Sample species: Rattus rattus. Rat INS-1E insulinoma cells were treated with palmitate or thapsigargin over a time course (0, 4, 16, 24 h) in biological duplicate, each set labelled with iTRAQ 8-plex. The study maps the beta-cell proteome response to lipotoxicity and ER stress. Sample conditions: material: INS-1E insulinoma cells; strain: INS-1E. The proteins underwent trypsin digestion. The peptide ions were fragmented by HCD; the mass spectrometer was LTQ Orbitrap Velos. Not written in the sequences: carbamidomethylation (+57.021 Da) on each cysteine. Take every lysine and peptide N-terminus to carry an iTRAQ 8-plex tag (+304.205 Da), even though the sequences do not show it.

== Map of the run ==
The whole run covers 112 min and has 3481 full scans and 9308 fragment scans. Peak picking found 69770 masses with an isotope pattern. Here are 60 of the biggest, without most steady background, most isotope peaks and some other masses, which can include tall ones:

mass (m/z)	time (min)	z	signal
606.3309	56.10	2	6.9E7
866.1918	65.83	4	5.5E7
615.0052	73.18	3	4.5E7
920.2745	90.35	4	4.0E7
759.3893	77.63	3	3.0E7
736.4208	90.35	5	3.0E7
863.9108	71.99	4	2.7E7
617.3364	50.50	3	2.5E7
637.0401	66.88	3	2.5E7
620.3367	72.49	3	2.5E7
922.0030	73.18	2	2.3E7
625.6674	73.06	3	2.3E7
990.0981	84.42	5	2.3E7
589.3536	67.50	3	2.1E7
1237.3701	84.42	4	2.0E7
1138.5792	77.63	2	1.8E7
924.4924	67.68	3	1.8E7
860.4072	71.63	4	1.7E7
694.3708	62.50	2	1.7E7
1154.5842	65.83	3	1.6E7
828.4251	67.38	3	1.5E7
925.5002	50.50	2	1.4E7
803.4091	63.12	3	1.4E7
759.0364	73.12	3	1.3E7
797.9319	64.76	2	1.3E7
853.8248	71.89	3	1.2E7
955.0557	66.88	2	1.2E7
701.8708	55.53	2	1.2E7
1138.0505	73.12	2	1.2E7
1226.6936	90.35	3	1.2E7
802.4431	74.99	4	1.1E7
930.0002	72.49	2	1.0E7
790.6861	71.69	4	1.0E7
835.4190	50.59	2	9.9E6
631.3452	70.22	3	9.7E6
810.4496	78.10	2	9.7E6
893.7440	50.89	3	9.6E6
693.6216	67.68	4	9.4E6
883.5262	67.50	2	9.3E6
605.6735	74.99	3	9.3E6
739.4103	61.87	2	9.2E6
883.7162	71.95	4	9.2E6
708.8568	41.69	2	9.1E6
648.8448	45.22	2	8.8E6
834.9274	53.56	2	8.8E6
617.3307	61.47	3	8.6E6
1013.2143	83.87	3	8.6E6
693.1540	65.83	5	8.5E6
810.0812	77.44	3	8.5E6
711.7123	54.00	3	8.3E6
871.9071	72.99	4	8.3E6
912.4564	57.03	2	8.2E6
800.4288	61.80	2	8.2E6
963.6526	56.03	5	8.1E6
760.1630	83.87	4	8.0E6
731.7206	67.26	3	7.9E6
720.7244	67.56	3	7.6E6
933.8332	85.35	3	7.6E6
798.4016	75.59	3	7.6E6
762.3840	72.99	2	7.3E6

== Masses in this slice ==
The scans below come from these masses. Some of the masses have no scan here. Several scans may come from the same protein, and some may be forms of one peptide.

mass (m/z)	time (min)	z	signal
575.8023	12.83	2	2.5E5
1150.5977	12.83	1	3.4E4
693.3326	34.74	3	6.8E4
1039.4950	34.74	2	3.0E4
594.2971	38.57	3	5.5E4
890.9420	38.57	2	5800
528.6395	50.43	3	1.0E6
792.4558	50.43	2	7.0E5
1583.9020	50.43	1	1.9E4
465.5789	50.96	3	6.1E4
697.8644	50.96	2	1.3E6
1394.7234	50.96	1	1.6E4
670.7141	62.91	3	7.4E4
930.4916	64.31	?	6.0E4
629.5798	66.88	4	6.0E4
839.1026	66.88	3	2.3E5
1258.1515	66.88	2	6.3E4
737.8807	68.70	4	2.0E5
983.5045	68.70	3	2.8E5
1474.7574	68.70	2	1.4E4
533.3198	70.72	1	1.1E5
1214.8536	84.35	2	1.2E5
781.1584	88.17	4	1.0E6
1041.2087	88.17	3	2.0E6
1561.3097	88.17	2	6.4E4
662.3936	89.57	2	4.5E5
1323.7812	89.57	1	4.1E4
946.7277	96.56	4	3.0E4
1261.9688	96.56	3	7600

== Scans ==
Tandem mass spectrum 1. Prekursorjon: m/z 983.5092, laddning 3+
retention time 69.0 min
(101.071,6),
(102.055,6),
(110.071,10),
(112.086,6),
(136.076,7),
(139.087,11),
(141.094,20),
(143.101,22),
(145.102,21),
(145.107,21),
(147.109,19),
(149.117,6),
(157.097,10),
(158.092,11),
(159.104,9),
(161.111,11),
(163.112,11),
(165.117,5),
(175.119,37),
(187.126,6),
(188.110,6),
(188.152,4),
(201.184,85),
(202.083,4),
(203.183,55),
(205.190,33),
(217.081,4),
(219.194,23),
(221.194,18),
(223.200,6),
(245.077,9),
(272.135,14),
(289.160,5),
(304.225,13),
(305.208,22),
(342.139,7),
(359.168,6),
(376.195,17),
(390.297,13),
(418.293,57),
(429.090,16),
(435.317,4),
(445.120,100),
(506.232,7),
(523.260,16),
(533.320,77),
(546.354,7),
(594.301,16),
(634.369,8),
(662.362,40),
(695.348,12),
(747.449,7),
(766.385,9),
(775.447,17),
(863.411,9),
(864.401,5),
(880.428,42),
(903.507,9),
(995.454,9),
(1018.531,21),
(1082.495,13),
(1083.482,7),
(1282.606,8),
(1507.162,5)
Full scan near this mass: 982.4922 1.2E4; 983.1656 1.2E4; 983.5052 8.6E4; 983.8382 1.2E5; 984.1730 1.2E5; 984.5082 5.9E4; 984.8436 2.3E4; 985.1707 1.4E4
Peptide: LDELQDKSESLSDNATAFSNR (99%)
Source protein: Vesicle-associated membrane protein 4 (Vamp4, A0ABK0M2V9, Rattus norvegicus)
Marked peaks: 101.071 (imm(Q)), 102.055 (imm(E)), 112.086 (imm(R-NH3)), 158.092 (y_1-NH3), 175.119 (y_1), 202.083 (internal-SN), 217.081 (internal-SE), 245.077 (internal-DE), 272.135 (y_2-NH3), 289.160 (y_2), 305.208 (cleaved tag), 359.168 (y_3-NH3), 376.195 (y_3), 390.297 (a_1), 418.293 (b_1), 506.232 (y_4-NH3), 523.260 (y_4), 533.320 (b_2), 594.301 (y_5), 634.369 (a_3), 662.362 (b_3), 695.348 (y_6), 747.449 (a_4), 766.385 (y_7), 775.447 (b_4), 863.411 (y_8-NH3), 864.401 (y_8-NH3 isotope), 880.428 (y_8), 903.507 (b_5), 995.454 (y_9), 1018.531 (b_6), 1082.495 (y_10), 1083.482 (y_10 isotope), 1282.606 (y_12)

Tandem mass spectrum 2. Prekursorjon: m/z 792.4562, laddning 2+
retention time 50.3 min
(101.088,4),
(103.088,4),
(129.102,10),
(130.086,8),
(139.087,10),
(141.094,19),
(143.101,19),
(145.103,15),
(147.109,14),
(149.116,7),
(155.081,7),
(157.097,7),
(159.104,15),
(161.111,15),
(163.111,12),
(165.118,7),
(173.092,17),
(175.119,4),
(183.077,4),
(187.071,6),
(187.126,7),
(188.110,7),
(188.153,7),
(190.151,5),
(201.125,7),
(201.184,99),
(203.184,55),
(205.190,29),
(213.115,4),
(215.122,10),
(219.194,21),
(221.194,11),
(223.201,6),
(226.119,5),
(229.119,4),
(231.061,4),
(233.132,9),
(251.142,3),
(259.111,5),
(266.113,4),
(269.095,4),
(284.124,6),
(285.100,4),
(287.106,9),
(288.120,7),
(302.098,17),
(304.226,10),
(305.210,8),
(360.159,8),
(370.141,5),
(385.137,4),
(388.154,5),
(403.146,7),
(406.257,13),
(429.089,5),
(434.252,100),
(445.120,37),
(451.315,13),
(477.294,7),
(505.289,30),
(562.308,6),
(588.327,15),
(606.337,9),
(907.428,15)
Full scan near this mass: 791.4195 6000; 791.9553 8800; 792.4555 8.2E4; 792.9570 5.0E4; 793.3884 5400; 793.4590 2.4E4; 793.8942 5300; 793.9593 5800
Peptide: EATADDLIK (99%)
Source protein: DNA damage-binding protein 1 (Ddb1, Q9ESW0, Rattus norvegicus)
Marked peaks: 288.120 (internal-TAD), 302.098 (internal-ADD), 305.210 (cleaved tag), 403.146 (internal-TADD), 406.257 (a_1), 434.252 (b_1), 451.315 (y_1), 477.294 (a_2), 505.289 (b_2), 588.327 (b_3-H2O), 606.337 (b_3), 907.428 (b_6)

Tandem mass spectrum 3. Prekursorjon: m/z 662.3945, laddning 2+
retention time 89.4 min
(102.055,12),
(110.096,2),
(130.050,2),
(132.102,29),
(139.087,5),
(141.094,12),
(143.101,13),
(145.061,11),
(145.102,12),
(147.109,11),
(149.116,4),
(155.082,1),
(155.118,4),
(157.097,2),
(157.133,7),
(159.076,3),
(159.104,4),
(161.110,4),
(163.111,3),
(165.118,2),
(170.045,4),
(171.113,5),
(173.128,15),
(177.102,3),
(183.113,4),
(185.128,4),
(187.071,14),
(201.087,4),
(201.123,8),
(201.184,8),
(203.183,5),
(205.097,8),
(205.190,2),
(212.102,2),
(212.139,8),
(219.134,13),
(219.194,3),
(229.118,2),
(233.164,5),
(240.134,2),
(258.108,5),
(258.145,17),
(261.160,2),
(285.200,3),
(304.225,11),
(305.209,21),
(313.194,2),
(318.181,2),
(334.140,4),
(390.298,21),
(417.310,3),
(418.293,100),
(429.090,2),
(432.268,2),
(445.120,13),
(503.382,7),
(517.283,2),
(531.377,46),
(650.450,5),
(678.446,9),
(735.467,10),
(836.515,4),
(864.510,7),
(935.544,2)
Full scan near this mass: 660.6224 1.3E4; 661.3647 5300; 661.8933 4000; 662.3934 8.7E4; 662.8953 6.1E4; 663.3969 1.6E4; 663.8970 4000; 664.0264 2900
Peptide: ILFGEALGSL (99%)
Source protein: Phosphatidylserine decarboxylase proenzyme, mitochondrial (Pisd, D3ZAW2, Rattus norvegicus)
Marked peaks: 102.055 (imm(E)), 132.102 (y_1), 145.061 (internal-GS), 157.133 (internal-AL-CO), 159.076 (internal-GE-CO), 171.113 (internal-LG), 177.102 (internal-FG-CO), 185.128 (internal-AL), 187.071 (internal-GE), 201.087 (internal-EA), 201.123 (y_2-H2O), 205.097 (internal-FG), 219.134 (y_2), 233.164 (internal-LF-CO), 258.108 (internal-GEA), 258.145 (y_3-H2O), 261.160 (internal-LF), 305.209 (cleaved tag), 318.181 (internal-LFG), 334.140 (internal-FGE), 390.298 (a_1), 418.293 (b_1), 503.382 (a_2), 531.377 (b_2), 650.450 (a_3), 678.446 (b_3), 735.467 (b_4), 836.515 (a_5), 864.510 (b_5), 935.544 (b_6)

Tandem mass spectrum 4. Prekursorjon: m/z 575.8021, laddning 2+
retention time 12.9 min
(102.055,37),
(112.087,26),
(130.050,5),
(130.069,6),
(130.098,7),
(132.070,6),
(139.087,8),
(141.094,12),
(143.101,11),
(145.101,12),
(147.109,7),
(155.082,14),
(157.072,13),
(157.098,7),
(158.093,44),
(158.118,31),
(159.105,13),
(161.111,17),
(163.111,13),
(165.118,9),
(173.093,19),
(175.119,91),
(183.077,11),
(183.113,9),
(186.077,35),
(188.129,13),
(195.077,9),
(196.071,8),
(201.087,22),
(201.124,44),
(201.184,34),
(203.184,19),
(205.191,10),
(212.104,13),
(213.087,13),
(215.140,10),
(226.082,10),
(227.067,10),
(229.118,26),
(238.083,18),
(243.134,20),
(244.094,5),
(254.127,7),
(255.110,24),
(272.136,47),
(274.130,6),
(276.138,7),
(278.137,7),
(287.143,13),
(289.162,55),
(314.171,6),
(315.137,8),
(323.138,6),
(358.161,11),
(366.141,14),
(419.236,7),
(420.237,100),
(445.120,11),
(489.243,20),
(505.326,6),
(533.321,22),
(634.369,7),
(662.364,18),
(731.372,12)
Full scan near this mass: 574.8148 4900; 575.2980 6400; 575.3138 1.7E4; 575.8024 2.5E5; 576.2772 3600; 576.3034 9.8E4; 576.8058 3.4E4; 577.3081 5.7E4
Peptide: DLEAENR (99%)
Source protein: RUN domain-containing protein 3A (Rundc3a, A6HJI8, Rattus norvegicus)
Marked peaks: 102.055 (imm(E)), 112.087 (imm(R-NH3)), 158.093 (y_1-NH3), 175.119 (y_1), 272.136 (y_2-NH3), 289.162 (y_2), 314.171 (internal-LEA), 420.237 (b_1), 489.243 (y_4), 505.326 (a_2), 533.321 (b_2), 634.369 (a_3), 662.364 (b_3), 731.372 (y_6)

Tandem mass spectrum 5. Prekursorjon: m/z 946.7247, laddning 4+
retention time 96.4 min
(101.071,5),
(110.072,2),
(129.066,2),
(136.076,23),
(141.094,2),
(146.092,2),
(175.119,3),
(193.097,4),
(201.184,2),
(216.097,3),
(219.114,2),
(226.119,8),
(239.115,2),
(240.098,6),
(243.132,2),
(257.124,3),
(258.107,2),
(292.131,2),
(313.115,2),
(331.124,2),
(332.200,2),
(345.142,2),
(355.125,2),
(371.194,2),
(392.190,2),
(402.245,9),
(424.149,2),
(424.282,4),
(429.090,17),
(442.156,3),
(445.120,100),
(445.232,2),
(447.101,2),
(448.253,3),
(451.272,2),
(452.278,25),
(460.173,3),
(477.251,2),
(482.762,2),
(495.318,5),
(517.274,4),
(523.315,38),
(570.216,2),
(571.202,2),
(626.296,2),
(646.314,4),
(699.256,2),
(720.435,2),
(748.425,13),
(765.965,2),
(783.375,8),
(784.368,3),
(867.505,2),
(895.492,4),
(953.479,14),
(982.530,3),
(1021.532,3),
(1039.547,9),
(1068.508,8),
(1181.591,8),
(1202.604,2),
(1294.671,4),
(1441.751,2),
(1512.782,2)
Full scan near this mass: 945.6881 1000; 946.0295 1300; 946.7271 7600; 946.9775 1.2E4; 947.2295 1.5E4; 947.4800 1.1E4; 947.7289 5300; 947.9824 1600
Peptide: FAPQFSGYQQQDSQELLAFILDGLHEDLNR (99%)
Source protein: Ubiquitin carboxyl-terminal hydrolase 4 (Usp4, B2GUZ1, Rattus norvegicus)
Marked peaks: 101.071 (imm(Q)), 110.072 (imm(H)), 136.076 (imm(Y)), 175.119 (y_1), 216.097 (internal-SQ), 219.114 (internal-AF), 226.119 (internal-PQ), 240.098 (internal-QE-H2O), 243.132 (internal-EL), 257.124 (internal-QQ), 258.107 (internal-QE), 292.131 (internal-YQ), 313.115 (internal-QDS-H2O), 331.124 (internal-QDS), 332.200 (internal-LAF), 345.142 (internal-SQE), 371.194 (internal-QEL), 392.190 (y_6++), 402.245 (y_3), 424.282 (a_1), 452.278 (b_1), 460.173 (internal-DSQE), 477.251 (y_8++), 495.318 (a_2), 517.274 (y_4), 523.315 (b_2), 646.314 (y_5), 720.435 (a_4), 748.425 (b_4), 783.375 (y_6), 784.368 (y_6 isotope), 867.505 (a_5), 895.492 (b_5), 953.479 (y_8), 982.530 (b_6), 1021.532 (b_7-H2O), 1039.547 (b_7), 1068.508 (y_9), 1181.591 (y_10), 1202.604 (b_8), 1294.671 (y_11), 1441.751 (y_12), 1512.782 (y_13)

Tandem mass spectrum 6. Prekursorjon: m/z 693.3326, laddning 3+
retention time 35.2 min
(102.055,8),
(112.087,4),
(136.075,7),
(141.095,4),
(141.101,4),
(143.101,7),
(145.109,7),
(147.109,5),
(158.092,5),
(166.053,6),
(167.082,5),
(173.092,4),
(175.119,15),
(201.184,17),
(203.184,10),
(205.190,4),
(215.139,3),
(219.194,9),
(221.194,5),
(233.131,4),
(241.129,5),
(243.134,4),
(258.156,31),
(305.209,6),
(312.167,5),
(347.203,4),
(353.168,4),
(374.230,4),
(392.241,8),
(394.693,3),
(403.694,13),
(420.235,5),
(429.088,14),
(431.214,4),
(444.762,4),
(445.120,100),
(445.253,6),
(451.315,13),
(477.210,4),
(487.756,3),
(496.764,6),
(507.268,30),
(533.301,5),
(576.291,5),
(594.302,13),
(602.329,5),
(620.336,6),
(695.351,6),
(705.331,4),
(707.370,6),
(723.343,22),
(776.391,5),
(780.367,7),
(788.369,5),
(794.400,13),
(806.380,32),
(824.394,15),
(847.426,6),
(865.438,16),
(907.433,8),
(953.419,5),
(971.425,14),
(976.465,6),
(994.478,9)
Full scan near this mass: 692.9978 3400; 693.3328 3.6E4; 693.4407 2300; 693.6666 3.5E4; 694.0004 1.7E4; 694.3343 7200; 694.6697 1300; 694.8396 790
Peptide: SDSETM(ox)IEASSSSVATR (99%)
Source protein: DNA (cytosine-5)-methyltransferase 1 (Dnmt1, Q9Z330, Rattus norvegicus)
Marked peaks: 102.055 (imm(E)), 112.087 (imm(R-NH3)), 158.092 (y_1-NH3), 173.092 (internal-AT), 175.119 (y_1), 215.139 (internal-IE-CO), 243.134 (internal-IE), 258.156 (y_2-H2O), 305.209 (cleaved tag), 347.203 (y_3), 392.241 (b_1), 507.268 (b_2), 533.301 (y_5), 576.291 (b_3-H2O), 594.302 (b_3), 602.329 (y_6-H2O), 620.336 (y_6), 695.351 (a_4), 705.331 (b_4-H2O), 707.370 (y_7), 723.343 (b_4), 776.391 (y_8-H2O), 794.400 (y_8), 806.380 (b_5-H2O), 824.394 (b_5), 847.426 (y_9-H2O), 865.438 (y_9), 907.433 (b_6-CH4SO), 953.419 (b_6-H2O), 971.425 (b_6), 976.465 (y_10-H2O), 994.478 (y_10)

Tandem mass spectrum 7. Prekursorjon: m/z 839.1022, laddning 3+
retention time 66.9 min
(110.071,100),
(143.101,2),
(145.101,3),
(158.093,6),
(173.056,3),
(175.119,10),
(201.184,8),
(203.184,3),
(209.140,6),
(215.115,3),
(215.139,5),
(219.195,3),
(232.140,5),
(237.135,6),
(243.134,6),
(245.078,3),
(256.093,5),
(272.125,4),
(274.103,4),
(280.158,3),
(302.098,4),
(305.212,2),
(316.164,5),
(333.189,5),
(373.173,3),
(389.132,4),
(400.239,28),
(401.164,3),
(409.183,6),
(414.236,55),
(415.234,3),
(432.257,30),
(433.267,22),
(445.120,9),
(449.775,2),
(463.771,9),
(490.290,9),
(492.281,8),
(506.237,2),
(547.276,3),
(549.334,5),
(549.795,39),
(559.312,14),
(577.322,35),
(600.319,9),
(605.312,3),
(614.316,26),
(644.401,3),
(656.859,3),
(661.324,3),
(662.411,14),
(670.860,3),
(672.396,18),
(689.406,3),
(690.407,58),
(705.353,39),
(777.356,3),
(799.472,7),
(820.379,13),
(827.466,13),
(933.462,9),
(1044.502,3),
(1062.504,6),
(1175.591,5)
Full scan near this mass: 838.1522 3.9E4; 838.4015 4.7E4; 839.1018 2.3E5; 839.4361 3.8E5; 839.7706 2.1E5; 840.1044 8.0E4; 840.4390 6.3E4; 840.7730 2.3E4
Peptide: QGSLHVGDEILEIN(deam)GTDVTGR (99%)
Source protein: 55 kDa erythrocyte membrane protein (Mpp1, Q6F6B2, Rattus norvegicus)
Marked peaks: 110.071 (imm(H)), 158.093 (y_1-NH3), 173.056 (internal-GD), 175.119 (y_1), 209.140 (internal-HV-CO), 215.115 (y_2-NH3), 215.139 (internal-EI-CO), 232.140 (y_2), 237.135 (internal-HV), 243.134 (internal-EI), 245.078 (internal-DE), 256.093 (internal-N(deam)GT-H2O), 272.125 (internal-VGD), 274.103 (internal-N(deam)GT), 302.098 (internal-GDE), 305.212 (cleaved tag), 316.164 (y_3-NH3), 333.189 (y_3), 373.173 (internal-GTDV), 389.132 (internal-N(deam)GTD), 401.164 (internal-VGDE), 409.183 (internal-HVGD), 414.236 (b_5++), 415.234 (y_4-NH3), 432.257 (y_4), 433.267 (b_1), 463.771 (b_6++), 490.290 (b_2), 492.281 (b_7++), 547.276 (y_5), 549.334 (a_3), 549.795 (b_8++), 559.312 (b_3-H2O), 577.322 (b_3), 605.312 (b_9-H2O++), 614.316 (b_9++), 662.411 (a_4), 670.860 (b_10++), 672.396 (b_4-H2O), 690.407 (b_4), 705.353 (y_7), 799.472 (a_5), 820.379 (y_8), 827.466 (b_5), 933.462 (y_9), 1044.502 (y_10-H2O), 1062.504 (y_10), 1175.591 (y_11)

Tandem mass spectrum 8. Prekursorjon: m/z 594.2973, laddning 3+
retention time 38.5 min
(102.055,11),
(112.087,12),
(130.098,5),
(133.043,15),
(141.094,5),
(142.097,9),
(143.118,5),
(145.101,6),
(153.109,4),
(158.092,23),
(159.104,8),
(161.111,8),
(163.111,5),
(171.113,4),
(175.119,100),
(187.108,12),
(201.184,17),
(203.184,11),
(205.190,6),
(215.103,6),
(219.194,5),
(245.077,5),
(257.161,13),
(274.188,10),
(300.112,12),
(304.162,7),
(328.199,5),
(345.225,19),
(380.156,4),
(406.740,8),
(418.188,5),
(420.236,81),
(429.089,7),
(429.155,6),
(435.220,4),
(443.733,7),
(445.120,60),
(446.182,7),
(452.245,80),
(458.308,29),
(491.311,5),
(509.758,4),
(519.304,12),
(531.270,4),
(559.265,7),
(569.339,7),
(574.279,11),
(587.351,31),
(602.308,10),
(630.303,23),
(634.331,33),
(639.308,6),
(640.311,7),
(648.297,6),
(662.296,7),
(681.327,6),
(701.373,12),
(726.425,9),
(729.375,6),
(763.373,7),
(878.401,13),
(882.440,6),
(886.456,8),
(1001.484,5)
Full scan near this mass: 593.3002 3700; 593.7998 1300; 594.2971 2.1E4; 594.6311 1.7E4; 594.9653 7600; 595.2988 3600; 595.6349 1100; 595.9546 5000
Peptide: DVDEDCRELAVR (99%)
Source protein: Telomere length regulation protein TEL2 homolog (Telo2, D3ZQ30, Rattus norvegicus)
Marked peaks: 102.055 (imm(E)), 112.087 (imm(R-NH3)), 133.043 (imm(C(cam))), 143.118 (internal-AV-CO), 158.092 (y_1-NH3), 171.113 (internal-AV), 175.119 (y_1), 187.108 (internal-VD-CO), 215.103 (internal-VD), 245.077 (internal-DE), 257.161 (y_2-NH3), 274.188 (y_2), 328.199 (y_3-NH3), 345.225 (y_3), 420.236 (b_1), 443.733 (y_7-NH3++), 446.182 (internal-CRE), 452.245 (y_7++), 458.308 (y_4), 491.311 (a_2), 509.758 (y_8++), 519.304 (b_2), 559.265 (internal-CREL), 569.339 (y_5-H2O), 574.279 (y_9++), 587.351 (y_5), 634.331 (b_3), 662.296 (b_8++), 681.327 (y_11++), 726.425 (y_6-NH3), 763.373 (b_4), 878.401 (b_5), 886.456 (y_7-NH3), 1001.484 (y_8-NH3)

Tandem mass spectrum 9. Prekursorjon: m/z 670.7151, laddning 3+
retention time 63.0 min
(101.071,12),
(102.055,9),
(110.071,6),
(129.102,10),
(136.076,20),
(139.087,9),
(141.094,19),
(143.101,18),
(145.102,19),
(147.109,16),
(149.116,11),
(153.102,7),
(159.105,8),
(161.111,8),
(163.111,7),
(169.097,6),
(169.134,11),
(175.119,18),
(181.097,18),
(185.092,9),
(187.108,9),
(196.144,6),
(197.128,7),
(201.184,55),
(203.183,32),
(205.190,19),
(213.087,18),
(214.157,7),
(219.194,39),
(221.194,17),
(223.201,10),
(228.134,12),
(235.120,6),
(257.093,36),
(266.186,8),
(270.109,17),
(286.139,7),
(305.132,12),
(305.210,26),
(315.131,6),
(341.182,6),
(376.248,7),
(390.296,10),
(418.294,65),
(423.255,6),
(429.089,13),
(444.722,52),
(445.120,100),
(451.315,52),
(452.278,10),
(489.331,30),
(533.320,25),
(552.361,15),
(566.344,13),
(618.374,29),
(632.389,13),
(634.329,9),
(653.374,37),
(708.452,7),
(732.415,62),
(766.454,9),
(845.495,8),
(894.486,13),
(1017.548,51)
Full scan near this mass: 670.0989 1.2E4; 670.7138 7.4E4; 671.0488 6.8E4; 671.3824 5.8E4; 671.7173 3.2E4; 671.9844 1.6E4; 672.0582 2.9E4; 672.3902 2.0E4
Peptide: IAENLGDVQISDK (99%)
Source protein: Mitochondrial disaggregase (Clpb, Q9WTT2, Rattus norvegicus)
Marked peaks: 101.071 (imm(Q)), 102.055 (imm(E)), 286.139 (internal-LGD), 305.210 (cleaved tag), 315.131 (internal-AEN), 390.296 (a_1), 418.294 (b_1), 451.315 (y_1), 489.331 (b_2), 566.344 (y_2), 618.374 (b_3), 653.374 (y_3), 732.415 (b_4), 766.454 (y_4), 845.495 (b_5), 1017.548 (b_7)

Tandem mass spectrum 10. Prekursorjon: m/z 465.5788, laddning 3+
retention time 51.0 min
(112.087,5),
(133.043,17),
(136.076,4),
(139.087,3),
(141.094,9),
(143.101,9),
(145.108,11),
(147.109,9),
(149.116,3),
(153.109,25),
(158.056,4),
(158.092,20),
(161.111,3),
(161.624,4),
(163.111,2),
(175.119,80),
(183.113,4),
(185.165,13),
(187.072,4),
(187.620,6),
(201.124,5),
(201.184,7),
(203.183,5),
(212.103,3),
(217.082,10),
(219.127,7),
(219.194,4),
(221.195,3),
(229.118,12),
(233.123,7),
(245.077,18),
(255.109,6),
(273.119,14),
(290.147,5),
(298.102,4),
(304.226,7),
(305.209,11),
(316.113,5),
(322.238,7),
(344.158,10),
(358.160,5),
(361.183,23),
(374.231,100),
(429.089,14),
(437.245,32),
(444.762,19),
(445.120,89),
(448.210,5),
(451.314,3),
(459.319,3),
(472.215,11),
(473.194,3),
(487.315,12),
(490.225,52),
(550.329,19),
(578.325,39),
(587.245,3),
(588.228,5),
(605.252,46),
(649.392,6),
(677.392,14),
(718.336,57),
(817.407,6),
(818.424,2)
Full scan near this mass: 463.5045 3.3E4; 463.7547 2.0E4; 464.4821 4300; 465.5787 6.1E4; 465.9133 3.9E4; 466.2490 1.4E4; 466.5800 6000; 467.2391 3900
Peptide: CLVIDEADR (99%)
Source protein: ATP-dependent RNA helicase (Ddx18, Q5XHY0, Rattus norvegicus)
Marked peaks: 112.087 (imm(R-NH3)), 133.043 (imm(C(cam))), 158.092 (y_1-NH3), 175.119 (y_1), 187.072 (internal-AD), 201.124 (internal-ID-CO), 217.082 (internal-DE-CO), 229.118 (internal-ID), 245.077 (internal-DE), 273.119 (y_2-NH3), 290.147 (y_2), 298.102 (internal-DEA-H2O), 305.209 (cleaved tag), 316.113 (internal-DEA), 344.158 (y_3-NH3), 358.160 (internal-IDE), 361.183 (y_3), 437.245 (a_1), 472.215 (y_4-H2O), 473.194 (y_4-NH3), 490.225 (y_4), 550.329 (a_2), 578.325 (b_2), 587.245 (y_5-H2O), 588.228 (y_5-NH3), 605.252 (y_5), 677.392 (b_3), 718.336 (y_6), 817.407 (y_7), 818.424 (y_7 isotope)

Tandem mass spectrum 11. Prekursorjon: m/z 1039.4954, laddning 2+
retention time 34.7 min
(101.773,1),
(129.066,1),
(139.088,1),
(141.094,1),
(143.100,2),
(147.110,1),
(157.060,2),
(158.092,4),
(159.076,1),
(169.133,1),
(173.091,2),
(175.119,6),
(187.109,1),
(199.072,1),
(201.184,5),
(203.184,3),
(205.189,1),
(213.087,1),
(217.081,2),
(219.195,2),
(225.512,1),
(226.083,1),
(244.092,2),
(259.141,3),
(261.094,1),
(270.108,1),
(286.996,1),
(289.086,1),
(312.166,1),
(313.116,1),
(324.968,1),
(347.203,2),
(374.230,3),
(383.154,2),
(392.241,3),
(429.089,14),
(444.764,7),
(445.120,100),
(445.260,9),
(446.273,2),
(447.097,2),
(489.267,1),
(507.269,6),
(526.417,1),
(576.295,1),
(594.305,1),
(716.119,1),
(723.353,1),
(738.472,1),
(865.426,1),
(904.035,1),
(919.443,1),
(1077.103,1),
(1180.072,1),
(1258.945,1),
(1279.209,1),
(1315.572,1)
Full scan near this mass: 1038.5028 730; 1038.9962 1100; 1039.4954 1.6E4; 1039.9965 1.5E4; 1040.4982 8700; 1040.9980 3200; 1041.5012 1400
The same neutral mass as scan 6, in a different charge state. Recurring here: scan 6's b_1, b_2, b_3, b_4, y_1, y_3 and y_9.
Peptide: SDSETM(ox)IEASSSSVATR (90%)
Source protein: DNA (cytosine-5)-methyltransferase 1 (Dnmt1, Q9Z330, Rattus norvegicus)
Marked peaks: 158.092 (y_1-NH3), 175.119 (y_1), 259.141 (y_2-NH3), 347.203 (y_3), 392.241 (b_1), 446.273 (y_4), 489.267 (b_2-H2O), 507.269 (b_2), 576.295 (b_3-H2O), 594.305 (b_3), 723.353 (b_4), 865.426 (y_9)

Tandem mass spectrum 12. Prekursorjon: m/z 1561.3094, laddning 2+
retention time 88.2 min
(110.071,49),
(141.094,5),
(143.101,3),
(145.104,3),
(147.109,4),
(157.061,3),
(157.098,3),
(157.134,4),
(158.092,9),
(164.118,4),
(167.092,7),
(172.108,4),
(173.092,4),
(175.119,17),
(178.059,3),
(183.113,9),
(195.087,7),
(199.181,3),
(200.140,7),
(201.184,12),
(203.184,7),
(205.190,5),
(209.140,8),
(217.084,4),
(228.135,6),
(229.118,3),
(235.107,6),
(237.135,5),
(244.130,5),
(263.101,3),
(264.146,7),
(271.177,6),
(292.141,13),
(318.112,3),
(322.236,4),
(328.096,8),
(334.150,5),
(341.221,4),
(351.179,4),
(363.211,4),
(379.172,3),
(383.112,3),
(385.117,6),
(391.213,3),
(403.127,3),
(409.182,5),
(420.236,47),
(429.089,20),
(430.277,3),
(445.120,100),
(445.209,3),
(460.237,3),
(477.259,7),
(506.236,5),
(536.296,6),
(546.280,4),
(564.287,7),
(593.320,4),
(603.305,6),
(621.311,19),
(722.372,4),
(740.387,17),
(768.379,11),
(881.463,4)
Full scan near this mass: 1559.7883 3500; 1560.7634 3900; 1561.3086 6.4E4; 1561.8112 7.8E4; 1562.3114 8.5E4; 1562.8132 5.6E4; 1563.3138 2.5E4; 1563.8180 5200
Peptide: DGSGFLINLIDSPGHVDFSSEVTAALR (90%)
Source protein: Elongation factor 2 (Eef2, P05197, Rattus norvegicus)
Marked peaks: 110.071 (imm(H)), 158.092 (y_1-NH3), 175.119 (y_1), 244.130 (internal-TAA), 271.177 (y_2-NH3), 292.141 (internal-PGH), 341.221 (internal-LIN), 379.172 (internal-SPGH), 391.213 (internal-PGHV), 409.182 (internal-GHVD), 420.236 (b_1), 430.277 (y_4), 477.259 (b_2), 506.236 (internal-PGHVD), 536.296 (a_3), 546.280 (b_3-H2O), 564.287 (b_3), 593.320 (a_4), 603.305 (b_4-H2O), 621.311 (b_4), 740.387 (a_5), 768.379 (b_5), 881.463 (b_6)

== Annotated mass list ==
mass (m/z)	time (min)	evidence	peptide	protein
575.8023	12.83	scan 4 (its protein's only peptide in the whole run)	DLEAENR	Rundc3a (rests on one peptide)
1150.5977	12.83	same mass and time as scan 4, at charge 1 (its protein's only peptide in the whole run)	DLEAENR	Rundc3a (rests on one peptide)
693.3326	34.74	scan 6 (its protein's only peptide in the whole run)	SDSETM(ox)IEASSSSVATR	Dnmt1 (rests on one peptide)
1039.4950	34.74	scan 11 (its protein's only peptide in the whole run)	SDSETM(ox)IEASSSSVATR	Dnmt1 (rests on one peptide)
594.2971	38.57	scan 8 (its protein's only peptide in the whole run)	DVDEDCRELAVR	Telo2 (rests on one peptide)
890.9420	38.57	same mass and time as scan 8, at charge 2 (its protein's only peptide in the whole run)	DVDEDCRELAVR	Telo2 (rests on one peptide)
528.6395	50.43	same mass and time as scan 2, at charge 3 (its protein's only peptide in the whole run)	EATADDLIK	Ddb1 (rests on one peptide)
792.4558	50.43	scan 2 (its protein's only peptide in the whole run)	EATADDLIK	Ddb1 (rests on one peptide)
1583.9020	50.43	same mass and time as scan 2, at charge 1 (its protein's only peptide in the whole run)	EATADDLIK	Ddb1 (rests on one peptide)
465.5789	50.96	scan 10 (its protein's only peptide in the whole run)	CLVIDEADR	Ddx18 (rests on one peptide)
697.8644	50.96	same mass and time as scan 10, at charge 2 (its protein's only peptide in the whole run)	CLVIDEADR	Ddx18 (rests on one peptide)
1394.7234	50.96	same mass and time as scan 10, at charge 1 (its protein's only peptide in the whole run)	CLVIDEADR	Ddx18 (rests on one peptide)
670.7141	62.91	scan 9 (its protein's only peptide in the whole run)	IAENLGDVQISDK	Clpb (rests on one peptide)
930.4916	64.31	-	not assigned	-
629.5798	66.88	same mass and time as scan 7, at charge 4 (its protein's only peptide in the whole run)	QGSLHVGDEILEIN(deam)GTDVTGR	Mpp1 (rests on one peptide)
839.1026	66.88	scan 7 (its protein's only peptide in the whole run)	QGSLHVGDEILEIN(deam)GTDVTGR	Mpp1 (rests on one peptide)
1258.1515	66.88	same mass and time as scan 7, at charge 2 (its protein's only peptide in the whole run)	QGSLHVGDEILEIN(deam)GTDVTGR	Mpp1 (rests on one peptide)
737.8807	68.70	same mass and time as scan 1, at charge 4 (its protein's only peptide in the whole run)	LDELQDKSESLSDNATAFSNR	Vamp4 (rests on one peptide)
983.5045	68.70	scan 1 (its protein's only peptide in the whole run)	LDELQDKSESLSDNATAFSNR	Vamp4 (rests on one peptide)
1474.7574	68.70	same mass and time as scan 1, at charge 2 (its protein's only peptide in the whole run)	LDELQDKSESLSDNATAFSNR	Vamp4 (rests on one peptide)
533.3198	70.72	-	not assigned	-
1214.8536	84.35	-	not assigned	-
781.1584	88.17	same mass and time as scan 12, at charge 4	DGSGFLINLIDSPGHVDFSSEVTAALR	Eef2
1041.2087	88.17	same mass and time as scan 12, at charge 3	DGSGFLINLIDSPGHVDFSSEVTAALR	Eef2
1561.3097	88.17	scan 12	DGSGFLINLIDSPGHVDFSSEVTAALR	Eef2
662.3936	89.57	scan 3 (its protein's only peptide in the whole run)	ILFGEALGSL	Pisd (rests on one peptide)
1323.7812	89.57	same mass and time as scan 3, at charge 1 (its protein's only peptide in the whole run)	ILFGEALGSL	Pisd (rests on one peptide)
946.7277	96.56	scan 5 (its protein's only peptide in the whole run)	FAPQFSGYQQQDSQELLAFILDGLHEDLNR	Usp4 (rests on one peptide)
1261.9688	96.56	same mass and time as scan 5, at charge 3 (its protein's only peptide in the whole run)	FAPQFSGYQQQDSQELLAFILDGLHEDLNR	Usp4 (rests on one peptide)